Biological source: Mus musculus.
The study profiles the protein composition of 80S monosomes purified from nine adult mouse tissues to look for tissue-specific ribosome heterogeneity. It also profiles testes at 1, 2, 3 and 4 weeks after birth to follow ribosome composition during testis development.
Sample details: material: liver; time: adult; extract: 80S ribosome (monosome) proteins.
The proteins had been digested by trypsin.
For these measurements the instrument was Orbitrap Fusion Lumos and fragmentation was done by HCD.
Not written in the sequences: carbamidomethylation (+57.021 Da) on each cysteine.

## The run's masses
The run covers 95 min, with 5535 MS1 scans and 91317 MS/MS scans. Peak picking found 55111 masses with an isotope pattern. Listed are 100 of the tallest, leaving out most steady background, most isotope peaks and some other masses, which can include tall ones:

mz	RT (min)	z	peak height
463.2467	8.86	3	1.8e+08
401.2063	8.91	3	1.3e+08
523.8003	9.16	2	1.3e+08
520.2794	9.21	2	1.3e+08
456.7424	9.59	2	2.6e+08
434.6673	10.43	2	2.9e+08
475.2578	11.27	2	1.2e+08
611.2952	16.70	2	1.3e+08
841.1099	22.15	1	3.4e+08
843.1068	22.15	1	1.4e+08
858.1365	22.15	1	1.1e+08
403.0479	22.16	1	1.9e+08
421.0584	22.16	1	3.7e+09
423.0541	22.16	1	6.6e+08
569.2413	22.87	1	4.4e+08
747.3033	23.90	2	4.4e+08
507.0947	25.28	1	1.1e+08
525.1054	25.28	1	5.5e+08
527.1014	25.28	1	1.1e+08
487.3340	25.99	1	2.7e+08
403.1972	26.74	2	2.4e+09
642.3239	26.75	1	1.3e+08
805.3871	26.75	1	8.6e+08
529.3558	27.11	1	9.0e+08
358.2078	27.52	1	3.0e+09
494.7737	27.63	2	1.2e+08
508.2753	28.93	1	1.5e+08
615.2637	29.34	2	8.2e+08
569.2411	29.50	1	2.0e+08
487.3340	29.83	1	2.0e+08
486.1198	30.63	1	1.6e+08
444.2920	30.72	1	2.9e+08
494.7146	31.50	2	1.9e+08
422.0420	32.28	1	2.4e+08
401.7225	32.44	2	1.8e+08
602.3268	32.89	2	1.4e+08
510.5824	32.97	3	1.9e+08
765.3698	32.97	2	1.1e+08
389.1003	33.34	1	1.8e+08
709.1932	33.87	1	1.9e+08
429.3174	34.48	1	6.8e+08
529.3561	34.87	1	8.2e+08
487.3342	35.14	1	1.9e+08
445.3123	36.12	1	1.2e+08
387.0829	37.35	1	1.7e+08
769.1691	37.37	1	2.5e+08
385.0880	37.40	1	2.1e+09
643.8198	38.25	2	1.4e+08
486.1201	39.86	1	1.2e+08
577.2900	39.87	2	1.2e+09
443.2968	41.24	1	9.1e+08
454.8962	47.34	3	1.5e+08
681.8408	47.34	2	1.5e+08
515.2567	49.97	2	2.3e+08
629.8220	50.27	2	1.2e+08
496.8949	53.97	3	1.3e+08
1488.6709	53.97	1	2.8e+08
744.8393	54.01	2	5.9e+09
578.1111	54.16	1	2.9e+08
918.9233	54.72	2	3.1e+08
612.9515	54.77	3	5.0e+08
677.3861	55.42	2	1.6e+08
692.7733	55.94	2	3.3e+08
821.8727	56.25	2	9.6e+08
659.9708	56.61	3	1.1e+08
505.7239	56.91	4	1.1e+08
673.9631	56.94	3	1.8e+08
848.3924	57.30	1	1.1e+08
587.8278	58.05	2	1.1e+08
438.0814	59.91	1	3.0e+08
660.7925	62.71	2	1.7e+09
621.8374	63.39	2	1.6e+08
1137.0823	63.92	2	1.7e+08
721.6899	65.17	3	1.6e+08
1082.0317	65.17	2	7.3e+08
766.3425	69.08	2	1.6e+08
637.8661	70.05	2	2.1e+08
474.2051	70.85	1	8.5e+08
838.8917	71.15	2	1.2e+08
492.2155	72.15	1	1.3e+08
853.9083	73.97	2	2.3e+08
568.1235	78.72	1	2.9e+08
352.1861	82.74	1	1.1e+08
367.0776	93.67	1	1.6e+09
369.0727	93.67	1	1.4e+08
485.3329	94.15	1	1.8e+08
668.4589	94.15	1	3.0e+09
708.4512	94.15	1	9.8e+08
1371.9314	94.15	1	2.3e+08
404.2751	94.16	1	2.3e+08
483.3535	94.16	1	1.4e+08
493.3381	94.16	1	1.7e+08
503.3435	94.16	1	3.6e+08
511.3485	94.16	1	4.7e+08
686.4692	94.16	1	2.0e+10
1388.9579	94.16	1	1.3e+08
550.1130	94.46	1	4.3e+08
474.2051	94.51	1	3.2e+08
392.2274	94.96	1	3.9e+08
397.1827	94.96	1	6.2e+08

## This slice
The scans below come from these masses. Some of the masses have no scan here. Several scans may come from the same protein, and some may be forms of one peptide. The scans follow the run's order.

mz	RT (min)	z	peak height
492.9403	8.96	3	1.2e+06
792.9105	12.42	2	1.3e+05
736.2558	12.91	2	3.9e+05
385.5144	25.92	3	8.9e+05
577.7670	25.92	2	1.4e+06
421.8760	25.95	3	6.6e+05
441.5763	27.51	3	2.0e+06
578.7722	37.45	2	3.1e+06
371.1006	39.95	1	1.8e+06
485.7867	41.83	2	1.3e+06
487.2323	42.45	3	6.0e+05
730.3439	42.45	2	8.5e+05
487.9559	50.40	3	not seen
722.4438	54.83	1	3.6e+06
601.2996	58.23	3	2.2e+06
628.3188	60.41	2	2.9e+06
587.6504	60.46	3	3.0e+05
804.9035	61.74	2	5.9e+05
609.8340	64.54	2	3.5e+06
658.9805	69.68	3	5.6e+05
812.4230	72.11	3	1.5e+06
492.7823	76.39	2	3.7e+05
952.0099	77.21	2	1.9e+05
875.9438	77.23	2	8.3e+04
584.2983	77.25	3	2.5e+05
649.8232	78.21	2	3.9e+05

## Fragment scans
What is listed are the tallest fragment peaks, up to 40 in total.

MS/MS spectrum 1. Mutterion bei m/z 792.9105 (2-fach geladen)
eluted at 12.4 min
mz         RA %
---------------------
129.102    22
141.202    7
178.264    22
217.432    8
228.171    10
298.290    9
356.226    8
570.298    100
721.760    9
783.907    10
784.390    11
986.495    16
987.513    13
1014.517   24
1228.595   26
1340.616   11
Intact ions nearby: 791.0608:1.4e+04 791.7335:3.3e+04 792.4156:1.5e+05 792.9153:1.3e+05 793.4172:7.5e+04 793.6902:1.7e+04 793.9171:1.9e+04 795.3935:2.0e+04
Proposed sequence: VKQNQSTLDPNSPR with an M+1 precursor
Probability correct: 90%
Matched peaks: {"b2": 228.17, "b3": 356.23, "y5": 570.30, "p-NH3++": 783.91, "y9": 986.50, "b9": 1014.52, "y11": 1228.60}

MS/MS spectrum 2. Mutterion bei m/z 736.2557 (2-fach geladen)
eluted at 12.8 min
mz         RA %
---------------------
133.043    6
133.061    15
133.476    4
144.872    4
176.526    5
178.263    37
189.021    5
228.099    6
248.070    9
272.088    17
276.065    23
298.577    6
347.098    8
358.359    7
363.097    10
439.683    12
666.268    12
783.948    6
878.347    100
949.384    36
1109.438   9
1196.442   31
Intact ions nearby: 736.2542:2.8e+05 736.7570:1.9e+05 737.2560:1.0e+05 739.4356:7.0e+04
Proposed sequence: DCSCAPDCCQAK
Probability correct: 90%
Matched peaks: {"imm C(cam)": 133.04, "a2": 248.07, "b2": 276.07, "b3": 363.10, "y7++": 439.68, "y5": 666.27, "y7": 878.35, "y8": 949.38, "y10": 1196.44}

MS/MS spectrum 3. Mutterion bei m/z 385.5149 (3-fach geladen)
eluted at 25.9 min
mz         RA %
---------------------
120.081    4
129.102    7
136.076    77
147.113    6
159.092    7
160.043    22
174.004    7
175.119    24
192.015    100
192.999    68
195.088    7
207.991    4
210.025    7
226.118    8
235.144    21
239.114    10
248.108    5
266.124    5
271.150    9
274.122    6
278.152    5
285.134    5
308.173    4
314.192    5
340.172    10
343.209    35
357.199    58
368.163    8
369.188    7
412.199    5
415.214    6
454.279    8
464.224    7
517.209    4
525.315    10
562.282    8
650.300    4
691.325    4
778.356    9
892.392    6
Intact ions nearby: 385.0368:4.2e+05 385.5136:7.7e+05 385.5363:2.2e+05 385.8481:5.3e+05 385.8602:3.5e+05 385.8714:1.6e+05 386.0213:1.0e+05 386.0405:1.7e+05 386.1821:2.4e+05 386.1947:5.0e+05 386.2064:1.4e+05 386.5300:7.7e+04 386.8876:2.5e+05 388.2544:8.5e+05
Proposed sequence: YVNSEFHMK
Probability correct: 99%
Matched peaks: {"imm F": 120.08, "y1-H2O": 129.10, "imm Y": 136.08, "y1": 147.11, "a2": 235.14, "y2": 278.15, "y3": 415.21, "y4": 562.28, "y5": 691.33, "y6": 778.36, "y7": 892.39}

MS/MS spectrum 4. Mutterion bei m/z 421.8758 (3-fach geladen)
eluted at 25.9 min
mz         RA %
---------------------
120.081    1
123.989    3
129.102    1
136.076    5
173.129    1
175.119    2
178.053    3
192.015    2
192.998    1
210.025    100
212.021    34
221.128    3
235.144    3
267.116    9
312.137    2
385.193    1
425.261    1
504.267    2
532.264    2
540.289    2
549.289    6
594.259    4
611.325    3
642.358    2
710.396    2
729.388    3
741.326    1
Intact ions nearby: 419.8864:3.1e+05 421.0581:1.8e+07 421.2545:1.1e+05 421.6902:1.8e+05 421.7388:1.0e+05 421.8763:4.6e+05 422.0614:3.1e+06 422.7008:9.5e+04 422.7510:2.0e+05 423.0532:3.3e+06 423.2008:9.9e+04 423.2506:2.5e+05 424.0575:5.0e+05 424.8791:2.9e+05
Proposed sequence: YVGSM[+15.9949]VADIHR
Probability correct: 90%
Matched peaks: {"imm Y": 136.08, "y1": 175.12, "a2": 235.14, "y3": 425.26, "y4": 540.29, "y5": 611.33, "y6": 710.40}

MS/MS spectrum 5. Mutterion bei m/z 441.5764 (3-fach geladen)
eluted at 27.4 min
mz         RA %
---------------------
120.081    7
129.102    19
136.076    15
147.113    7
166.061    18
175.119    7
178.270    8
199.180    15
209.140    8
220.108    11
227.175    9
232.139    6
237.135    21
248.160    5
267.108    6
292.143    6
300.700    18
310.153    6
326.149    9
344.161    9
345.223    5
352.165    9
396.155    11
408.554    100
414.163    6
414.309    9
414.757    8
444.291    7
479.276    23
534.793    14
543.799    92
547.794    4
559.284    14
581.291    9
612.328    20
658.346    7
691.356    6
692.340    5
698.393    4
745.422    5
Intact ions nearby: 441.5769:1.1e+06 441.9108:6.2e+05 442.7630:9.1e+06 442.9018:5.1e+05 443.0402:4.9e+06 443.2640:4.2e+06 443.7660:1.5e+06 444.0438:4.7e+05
Proposed sequence: VHEEIDRVIGR
Probability correct: 50%
Alternatives: VHEELDRVIGR, probability 50%
The sequence fits with Ile and with Leu.
Matched peaks (top candidate): {"y1": 175.12, "a2": 209.14, "y2": 232.14, "b2": 237.14, "int HE": 267.11, "y5++": 300.70, "y3": 345.22, "y10+++": 408.55, "y7++": 414.76, "y4": 444.29, "y8++": 479.28, "y9-H2O++": 534.79, "y9++": 543.80, "y10++": 612.33, "y6-NH3": 698.39}

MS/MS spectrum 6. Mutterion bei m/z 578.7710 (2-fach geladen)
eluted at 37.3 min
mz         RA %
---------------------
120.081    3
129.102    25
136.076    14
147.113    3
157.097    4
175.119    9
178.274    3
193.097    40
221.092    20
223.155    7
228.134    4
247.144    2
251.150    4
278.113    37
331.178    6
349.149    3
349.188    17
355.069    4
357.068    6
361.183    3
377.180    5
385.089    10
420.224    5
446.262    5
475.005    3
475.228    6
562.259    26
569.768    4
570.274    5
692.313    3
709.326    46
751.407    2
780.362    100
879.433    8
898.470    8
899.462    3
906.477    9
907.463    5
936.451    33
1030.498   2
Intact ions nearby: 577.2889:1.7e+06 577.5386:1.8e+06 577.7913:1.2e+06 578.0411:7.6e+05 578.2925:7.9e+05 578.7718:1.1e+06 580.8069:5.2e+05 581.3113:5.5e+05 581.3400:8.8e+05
Proposed sequence: GYGVAFSNGER
Probability correct: 99%
Matched peaks: {"imm F": 120.08, "int GV-CO": 129.10, "imm Y": 136.08, "int GV": 157.10, "y1": 175.12, "a2": 193.10, "b2": 221.09, "int GVA": 228.13, "b3": 278.11, "int FSN": 349.15, "a4": 349.19, "y3": 361.18, "b4": 377.18, "y4": 475.23, "y5": 562.26, "p-H2O++": 569.77, "p-H2O++ M+1": 570.27, "y6": 709.33, "y7": 780.36, "y8": 879.43, "y9": 936.45}

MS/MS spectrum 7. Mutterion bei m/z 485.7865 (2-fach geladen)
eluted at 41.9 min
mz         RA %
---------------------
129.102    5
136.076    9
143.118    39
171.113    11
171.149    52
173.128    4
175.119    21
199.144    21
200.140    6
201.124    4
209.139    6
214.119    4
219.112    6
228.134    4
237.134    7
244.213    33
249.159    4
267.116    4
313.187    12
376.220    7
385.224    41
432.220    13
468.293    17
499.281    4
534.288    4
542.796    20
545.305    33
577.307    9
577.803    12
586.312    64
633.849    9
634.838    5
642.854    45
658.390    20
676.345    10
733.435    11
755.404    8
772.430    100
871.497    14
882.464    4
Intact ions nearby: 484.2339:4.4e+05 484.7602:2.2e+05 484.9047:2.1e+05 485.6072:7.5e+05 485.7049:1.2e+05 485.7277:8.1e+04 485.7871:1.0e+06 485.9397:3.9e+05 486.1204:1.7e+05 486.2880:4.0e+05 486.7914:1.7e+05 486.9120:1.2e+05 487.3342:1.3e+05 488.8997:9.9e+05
Proposed sequence: VVNLLQER
Probability correct: 99%
Matched peaks: {"a2": 171.15, "y1": 175.12, "b2": 199.14, "int NL-CO": 200.14, "int VN": 214.12, "int NL": 228.13, "b3": 313.19, "y3": 432.22, "y4": 545.31, "y5": 658.39, "y6-NH3": 755.40, "y6": 772.43, "y7": 871.50}

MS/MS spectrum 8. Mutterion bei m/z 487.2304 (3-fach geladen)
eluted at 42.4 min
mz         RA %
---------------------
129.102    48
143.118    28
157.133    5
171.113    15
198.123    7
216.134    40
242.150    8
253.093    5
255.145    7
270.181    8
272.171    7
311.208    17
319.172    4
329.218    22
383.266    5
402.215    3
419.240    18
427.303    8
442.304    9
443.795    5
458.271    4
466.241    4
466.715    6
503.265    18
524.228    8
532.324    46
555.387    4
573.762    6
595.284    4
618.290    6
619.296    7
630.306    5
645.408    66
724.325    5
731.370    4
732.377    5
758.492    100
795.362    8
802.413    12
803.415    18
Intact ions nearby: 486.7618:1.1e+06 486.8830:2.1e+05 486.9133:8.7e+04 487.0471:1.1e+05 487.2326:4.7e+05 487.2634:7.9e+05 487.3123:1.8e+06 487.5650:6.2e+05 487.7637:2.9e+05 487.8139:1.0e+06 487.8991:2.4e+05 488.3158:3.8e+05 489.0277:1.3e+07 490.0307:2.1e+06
Proposed sequence: EALVDHAEEFSGR
Probability correct: 90%
Matched peaks: {"y3": 319.17, "y4": 466.24, "y8++": 466.72, "y9++": 524.23, "y10++": 573.76, "y5": 595.28, "y11++": 630.31, "y6": 724.33, "y7": 795.36}
Likely co-fragmented peptide: SKLILFPR (2+), giving b2 216.13, y2 272.17, b3 329.22, y3 419.24, b4 442.30, y4 532.32, b5 555.39, y5 645.41, y6 758.49

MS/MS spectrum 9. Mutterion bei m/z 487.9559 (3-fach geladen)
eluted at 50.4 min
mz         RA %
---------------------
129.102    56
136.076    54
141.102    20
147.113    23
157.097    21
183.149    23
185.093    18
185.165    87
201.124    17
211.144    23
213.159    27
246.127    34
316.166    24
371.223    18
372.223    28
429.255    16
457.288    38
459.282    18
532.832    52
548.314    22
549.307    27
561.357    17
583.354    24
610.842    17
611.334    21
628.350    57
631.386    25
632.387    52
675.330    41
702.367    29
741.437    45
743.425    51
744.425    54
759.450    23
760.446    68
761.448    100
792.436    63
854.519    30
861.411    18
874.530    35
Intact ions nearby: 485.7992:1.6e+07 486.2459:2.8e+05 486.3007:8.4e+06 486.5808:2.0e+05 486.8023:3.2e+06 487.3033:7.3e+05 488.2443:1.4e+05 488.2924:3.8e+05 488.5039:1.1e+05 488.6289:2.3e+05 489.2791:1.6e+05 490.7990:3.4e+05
Proposed sequence: KIPAFLPFSTGKR
Probability correct: 90%
Matched peaks: {"y5": 548.31, "y11++": 610.84, "y7": 792.44}
Likely co-fragmented peptide: SPLTPILLGNPGRK (3+), giving y1 147.11, b2 185.09, y4 457.29, y6 628.35, y7 741.44, y8 854.52

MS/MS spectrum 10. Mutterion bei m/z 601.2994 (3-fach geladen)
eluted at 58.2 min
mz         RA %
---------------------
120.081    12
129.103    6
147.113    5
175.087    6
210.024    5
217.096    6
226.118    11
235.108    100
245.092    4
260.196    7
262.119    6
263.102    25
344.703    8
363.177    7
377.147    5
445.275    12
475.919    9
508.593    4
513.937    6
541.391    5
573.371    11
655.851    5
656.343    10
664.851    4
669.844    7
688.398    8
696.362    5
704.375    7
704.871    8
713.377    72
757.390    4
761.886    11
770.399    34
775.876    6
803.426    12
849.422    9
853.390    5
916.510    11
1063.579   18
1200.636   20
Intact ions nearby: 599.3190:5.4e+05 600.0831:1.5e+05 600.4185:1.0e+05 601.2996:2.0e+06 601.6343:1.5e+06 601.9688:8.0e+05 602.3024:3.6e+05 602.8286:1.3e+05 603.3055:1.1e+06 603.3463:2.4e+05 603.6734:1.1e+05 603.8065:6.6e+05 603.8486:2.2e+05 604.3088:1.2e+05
Proposed sequence: DFNPQHFLDDKGQLK
Probability correct: 99%
Matched peaks: {"imm F": 120.08, "y1-H2O": 129.10, "y1": 147.11, "int PQ": 226.12, "a2": 235.11, "b2-H2O": 245.09, "y2": 260.20, "int FN": 262.12, "b2": 263.10, "y6++": 344.70, "int PQH": 363.18, "b3": 377.15, "y4": 445.28, "y12+++": 475.92, "y13+++": 513.94, "y5": 573.37, "y11-H2O++": 655.85, "y11-NH3++": 656.34, "y11++": 664.85, "y6": 688.40, "y12-H2O++": 704.38, "y12-NH3++": 704.87, "y12++": 713.38, "y13-NH3++": 761.89, "y13++": 770.40, "y7": 803.43, "y8": 916.51, "y9": 1063.58, "y10": 1200.64}

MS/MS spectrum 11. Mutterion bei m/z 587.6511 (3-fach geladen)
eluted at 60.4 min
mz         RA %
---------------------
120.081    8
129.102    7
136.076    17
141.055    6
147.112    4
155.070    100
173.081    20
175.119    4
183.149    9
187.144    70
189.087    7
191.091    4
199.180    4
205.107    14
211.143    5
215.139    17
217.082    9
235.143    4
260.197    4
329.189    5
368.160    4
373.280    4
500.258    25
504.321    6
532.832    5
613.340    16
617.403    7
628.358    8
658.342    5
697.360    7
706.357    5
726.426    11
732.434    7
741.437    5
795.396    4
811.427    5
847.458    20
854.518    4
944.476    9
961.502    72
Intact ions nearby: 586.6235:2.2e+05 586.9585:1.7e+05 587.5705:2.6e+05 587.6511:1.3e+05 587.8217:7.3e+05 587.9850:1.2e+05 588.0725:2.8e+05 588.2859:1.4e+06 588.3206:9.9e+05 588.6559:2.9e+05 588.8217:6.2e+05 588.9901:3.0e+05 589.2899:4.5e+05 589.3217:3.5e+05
Proposed sequence: YGFLLLMKHPDVEAK
Probability correct: 90%
Matched peaks: {"imm F": 120.08, "y1-H2O": 129.10, "imm Y": 136.08, "y1": 147.11, "b3": 368.16, "y6": 658.34, "y7": 795.40}
Likely co-fragmented peptide: TLDNDIMLIK (2+), giving b2 215.14, y2 260.20, y3 373.28, y4 504.32, y5 617.40, y6 732.43, y8 961.50

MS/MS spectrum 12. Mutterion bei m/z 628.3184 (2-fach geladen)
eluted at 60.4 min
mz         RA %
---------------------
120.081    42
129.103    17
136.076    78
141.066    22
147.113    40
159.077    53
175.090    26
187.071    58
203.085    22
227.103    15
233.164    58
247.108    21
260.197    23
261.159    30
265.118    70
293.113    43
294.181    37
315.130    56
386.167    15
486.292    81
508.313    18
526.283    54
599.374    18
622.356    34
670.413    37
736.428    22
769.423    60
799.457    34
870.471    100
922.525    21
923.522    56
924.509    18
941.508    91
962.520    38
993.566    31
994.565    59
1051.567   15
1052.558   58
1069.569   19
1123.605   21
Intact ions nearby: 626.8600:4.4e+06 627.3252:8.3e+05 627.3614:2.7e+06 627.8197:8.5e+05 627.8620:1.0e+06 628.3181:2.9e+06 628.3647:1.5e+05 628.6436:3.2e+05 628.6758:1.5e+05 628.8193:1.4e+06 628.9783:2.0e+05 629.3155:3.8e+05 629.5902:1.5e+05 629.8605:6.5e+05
Proposed sequence: GEQATFNTLFK
Probability correct: 99%
Matched peaks: {"imm F": 120.08, "y1-H2O": 129.10, "y1": 147.11, "a2": 159.08, "b2": 187.07, "int LF-CO": 233.16, "int LF": 261.16, "y2": 294.18, "b3": 315.13, "b4": 386.17, "y4": 508.31, "y9-H2O++": 526.28, "y5": 622.36, "y6": 769.42, "y7": 870.47, "y8": 941.51, "y9": 1069.57}
Likely co-fragmented peptide: EYYEALPELK (2+), giving y2 260.20, b2 293.11, y4 486.29, y5 599.37, y6 670.41, y7 799.46, y8 962.52

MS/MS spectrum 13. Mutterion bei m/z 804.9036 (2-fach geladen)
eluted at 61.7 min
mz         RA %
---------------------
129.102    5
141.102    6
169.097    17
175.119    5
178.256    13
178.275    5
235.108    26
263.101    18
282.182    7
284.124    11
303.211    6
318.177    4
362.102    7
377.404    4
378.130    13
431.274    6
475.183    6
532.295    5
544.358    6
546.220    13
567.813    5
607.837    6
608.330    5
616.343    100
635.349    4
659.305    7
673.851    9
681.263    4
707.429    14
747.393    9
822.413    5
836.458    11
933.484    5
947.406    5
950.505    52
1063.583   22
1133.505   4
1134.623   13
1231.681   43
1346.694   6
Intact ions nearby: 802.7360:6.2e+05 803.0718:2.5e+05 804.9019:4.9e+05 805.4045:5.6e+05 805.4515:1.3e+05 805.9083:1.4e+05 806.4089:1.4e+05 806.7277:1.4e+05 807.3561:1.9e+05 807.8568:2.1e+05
Proposed sequence: DFDPAINEYLQRK
Probability correct: 99%
Matched peaks: {"y1-H2O": 129.10, "int PA-CO": 141.10, "int PA": 169.10, "a2": 235.11, "b2": 263.10, "int PAI": 282.18, "int DPA": 284.12, "y2": 303.21, "b3": 378.13, "y3": 431.27, "b4": 475.18, "y8++": 532.30, "y4": 544.36, "b5": 546.22, "y9++": 567.81, "y10-NH3++": 607.84, "y10++": 616.34, "b6": 659.31, "y11++": 673.85, "y5": 707.43, "y12++": 747.39, "y6": 836.46, "y7-NH3": 933.48, "y7": 950.51, "y8": 1063.58, "y9": 1134.62, "y10": 1231.68, "y11": 1346.69}

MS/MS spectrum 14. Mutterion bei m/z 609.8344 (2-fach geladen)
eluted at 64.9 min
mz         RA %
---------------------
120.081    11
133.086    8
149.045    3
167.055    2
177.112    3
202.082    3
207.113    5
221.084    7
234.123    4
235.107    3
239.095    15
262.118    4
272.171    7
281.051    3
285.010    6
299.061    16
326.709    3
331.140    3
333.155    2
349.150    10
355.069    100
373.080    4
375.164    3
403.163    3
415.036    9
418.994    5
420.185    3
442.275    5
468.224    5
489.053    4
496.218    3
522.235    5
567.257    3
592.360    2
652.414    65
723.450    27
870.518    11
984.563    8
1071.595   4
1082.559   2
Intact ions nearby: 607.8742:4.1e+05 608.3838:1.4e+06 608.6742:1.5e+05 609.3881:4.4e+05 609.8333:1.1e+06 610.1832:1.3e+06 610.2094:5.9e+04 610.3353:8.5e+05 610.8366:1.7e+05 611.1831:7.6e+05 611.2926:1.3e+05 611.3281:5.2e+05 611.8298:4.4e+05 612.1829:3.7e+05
Proposed sequence: FSNFAPLGIPR
Probability correct: 99%
Matched peaks: {"imm F": 120.08, "int SN": 202.08, "a2": 207.11, "int NF-CO": 234.12, "b2": 235.11, "int NF": 262.12, "y2": 272.17, "y6++": 326.71, "b3-H2O": 331.14, "int NFA": 333.16, "b3": 349.15, "int SNFA": 420.19, "y4": 442.28, "a4": 468.22, "b4": 496.22, "b5": 567.26, "y6": 652.41, "y7": 723.45, "y8": 870.52, "y9": 984.56, "y10": 1071.60}

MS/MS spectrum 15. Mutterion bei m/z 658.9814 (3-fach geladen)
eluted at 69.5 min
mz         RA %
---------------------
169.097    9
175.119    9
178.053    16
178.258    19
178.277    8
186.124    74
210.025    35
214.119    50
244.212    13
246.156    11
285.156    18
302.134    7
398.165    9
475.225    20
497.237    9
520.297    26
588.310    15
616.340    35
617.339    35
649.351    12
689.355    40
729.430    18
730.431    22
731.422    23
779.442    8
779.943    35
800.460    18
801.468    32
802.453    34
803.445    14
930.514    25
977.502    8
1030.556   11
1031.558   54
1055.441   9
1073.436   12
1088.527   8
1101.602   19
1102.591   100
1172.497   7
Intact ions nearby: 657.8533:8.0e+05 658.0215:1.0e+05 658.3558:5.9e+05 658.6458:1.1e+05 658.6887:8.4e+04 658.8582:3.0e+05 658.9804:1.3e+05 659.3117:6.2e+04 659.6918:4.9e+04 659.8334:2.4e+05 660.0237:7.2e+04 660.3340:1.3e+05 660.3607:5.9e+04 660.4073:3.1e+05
Proposed sequence: unknown
Part of the spectrum fits: NVATEALGALEAR (2+), giving y1 175.12, b2 214.12, y2 246.16, b3 285.16, y6 616.34, y7 729.43, y8 800.46, y10 1030.56

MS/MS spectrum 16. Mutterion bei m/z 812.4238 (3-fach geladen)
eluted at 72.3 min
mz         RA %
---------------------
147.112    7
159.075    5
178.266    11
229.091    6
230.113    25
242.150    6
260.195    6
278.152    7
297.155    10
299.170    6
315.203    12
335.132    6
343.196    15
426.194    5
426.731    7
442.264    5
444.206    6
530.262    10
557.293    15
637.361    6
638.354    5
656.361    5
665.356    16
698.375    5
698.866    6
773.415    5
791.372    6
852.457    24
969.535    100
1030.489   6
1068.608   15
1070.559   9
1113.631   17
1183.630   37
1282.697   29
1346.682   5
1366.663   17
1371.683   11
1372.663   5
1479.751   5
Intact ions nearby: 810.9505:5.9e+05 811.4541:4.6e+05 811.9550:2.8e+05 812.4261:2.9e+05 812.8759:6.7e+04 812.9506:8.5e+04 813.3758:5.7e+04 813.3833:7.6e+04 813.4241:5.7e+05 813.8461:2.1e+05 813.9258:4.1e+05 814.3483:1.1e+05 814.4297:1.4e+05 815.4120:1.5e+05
Proposed sequence: [+43.0058]-AGGLATTGDKDILDIVPTEIHQK
Probability correct: 15%
Alternatives: AGGLATTGDK[+43.0058]DILDIVPTEIHQK, probability 10%
The doubt is over which residue is modified.
Matched peaks (top candidate): {"y1": 147.11, "b3": 229.09, "y7++": 426.73, "y11-NH3++": 638.35, "y7": 852.46, "b11": 1030.49, "b14": 1371.68}

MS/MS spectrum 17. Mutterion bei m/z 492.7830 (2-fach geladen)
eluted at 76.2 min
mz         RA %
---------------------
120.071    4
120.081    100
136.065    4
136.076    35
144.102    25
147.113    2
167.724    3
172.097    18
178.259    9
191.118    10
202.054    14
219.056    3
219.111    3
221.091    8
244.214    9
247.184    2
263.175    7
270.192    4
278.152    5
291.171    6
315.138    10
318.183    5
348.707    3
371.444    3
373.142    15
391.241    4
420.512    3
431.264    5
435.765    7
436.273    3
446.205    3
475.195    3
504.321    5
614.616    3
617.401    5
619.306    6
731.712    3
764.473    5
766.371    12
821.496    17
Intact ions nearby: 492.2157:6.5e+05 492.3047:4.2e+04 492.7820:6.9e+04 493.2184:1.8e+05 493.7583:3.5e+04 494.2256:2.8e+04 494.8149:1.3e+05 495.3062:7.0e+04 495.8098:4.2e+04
Proposed sequence: YGFLLLMK
Probability correct: 98%
Matched peaks: {"imm F": 120.08, "imm Y": 136.08, "y1": 147.11, "b2": 221.09, "y2": 278.15, "int GFL": 318.18, "y3": 391.24, "int GFLL": 431.26, "y4": 504.32, "y5": 617.40, "y6": 764.47, "y7": 821.50}

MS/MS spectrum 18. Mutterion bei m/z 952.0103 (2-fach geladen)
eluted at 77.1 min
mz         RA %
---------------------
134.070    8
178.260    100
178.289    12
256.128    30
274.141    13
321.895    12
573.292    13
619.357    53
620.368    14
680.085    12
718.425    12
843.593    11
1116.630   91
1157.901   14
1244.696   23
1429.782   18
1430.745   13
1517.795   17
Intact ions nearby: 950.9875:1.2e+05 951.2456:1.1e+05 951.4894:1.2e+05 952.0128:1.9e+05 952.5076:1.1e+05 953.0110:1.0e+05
Proposed sequence: SSVLSGQQPGLMVPFSLR
Probability correct: 90%
Matched peaks: {"b3-H2O": 256.13, "b3": 274.14, "y5": 619.36, "y6": 718.43, "y10": 1116.63, "y11": 1244.70, "y13": 1429.78}

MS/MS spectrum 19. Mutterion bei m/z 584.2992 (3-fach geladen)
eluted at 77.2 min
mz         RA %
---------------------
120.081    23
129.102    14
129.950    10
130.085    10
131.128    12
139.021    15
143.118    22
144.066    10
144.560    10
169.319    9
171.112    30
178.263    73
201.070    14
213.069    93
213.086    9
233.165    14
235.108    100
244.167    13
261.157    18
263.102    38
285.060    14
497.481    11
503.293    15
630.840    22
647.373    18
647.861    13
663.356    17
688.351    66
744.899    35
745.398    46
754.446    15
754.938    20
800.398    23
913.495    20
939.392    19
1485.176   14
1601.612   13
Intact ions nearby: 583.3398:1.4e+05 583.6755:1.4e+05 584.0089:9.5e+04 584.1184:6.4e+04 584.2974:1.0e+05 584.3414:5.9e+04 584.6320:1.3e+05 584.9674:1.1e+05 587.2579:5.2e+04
Proposed sequence: DFIDSFLIHMQKEK
Probability correct: 90%
Matched peaks: {"imm F": 120.08, "y1-H2O": 129.10, "y1-NH3": 130.09, "a2": 235.11, "b2": 263.10, "y10++": 630.84, "y5": 663.36, "y11++": 688.35, "y12++": 744.90, "y12++ M+1": 745.40, "y6": 800.40, "y7": 913.50}

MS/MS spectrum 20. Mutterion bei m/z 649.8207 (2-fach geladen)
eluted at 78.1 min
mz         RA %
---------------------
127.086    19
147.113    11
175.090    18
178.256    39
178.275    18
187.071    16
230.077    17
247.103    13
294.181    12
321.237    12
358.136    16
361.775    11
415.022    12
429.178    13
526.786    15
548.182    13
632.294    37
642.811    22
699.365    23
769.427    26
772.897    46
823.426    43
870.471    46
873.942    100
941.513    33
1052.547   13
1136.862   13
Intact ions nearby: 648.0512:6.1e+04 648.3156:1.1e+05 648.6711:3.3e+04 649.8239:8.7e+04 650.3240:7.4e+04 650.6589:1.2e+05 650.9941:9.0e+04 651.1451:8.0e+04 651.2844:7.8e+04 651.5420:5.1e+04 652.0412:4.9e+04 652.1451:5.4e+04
Relative to scan 12, this peptide measures about 43.00 Da heavier. Recurring here: scan 12's y1, y2, y6, y7 and y8. Moved by the same mass: that scan's b2 to 230.08, b3 to 358.14, b4 to 429.18.
Proposed sequence: [+43.0058]-GEQATFNTLFK
Probability correct: 85%
Matched peaks: {"y1": 147.11, "b2": 230.08, "y2": 294.18, "b3": 358.14, "b4": 429.18, "y6": 769.43, "y7": 870.47, "y8": 941.51, "y9-NH3": 1052.55}

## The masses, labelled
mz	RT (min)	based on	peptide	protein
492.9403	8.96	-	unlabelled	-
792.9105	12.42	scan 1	VKQNQSTLDPNSPR with an M+1 precursor	Cyp2a12
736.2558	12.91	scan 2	DCSCAPDCCQAK	Agxt2
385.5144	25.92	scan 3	YVNSEFHMK	Cyp2a12
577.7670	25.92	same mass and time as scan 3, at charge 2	YVNSEFHMK	Cyp2a12
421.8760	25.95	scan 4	YVGSM[+15.9949]VADIHR	Fbp1
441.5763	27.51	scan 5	VHEEIDRVIGR (I or L uncertain)	Cyp2a12 (or a close relative)
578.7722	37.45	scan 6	GYGVAFSNGER	Cyp2a12
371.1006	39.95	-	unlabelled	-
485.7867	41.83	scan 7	VVNLLQER	Sec24a
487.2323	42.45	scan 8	EALVDHAEEFSGR	Cyp2a12
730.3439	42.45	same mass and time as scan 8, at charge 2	EALVDHAEEFSGR	Cyp2a12
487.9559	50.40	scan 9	KIPAFLPFSTGKR	Cyp2a12
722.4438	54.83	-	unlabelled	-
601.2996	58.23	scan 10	DFNPQHFLDDKGQLK	Cyp2a12
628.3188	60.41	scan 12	GEQATFNTLFK	Cyp2a12
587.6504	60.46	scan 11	YGFLLLMKHPDVEAK	Cyp2a12
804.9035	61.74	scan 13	DFDPAINEYLQRK	Fbp1
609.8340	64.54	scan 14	FSNFAPLGIPR	Cyp2a12
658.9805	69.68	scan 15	unlabelled	-
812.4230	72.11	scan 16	[+43.0058]-AGGLATTGDKDILDIVPTEIHQK (only a guess)	Fbp1, if the peptide is right
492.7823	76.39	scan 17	YGFLLLMK	Cyp2a12 (or a close relative)
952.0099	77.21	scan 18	SSVLSGQQPGLMVPFSLR	Sec24a
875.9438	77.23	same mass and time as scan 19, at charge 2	DFIDSFLIHMQKEK	Cyp2a12
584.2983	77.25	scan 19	DFIDSFLIHMQKEK	Cyp2a12
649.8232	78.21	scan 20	[+43.0058]-GEQATFNTLFK	Cyp2a12

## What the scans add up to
- Scans 1, 3, 5, 6, 8, 9, 10, 11, 12, 14, 17, 19 and 20: 12 peptides of Cytochrome P450 2A12 (Cyp2a12, P56593). These scans cover residues 88-122, 251-287, 310-335, 360-370 and 408-435 of its 492 residues. 2 of the peptides could also come from a close relative.
- Scans 4 and 13: 2 peptides of Fructose-1,6-bisphosphatase 1 (Fbp1, Q9QXD6). These scans cover residues 219-231 and 245-255 of its 338 residues. Scan 16 may belong here too.
- Scans 7 and 18: 2 peptides of Protein transport protein Sec24A (Sec24a, Q3U2P1). These scans cover residues 347-354 and 877-894 of its 1090 residues.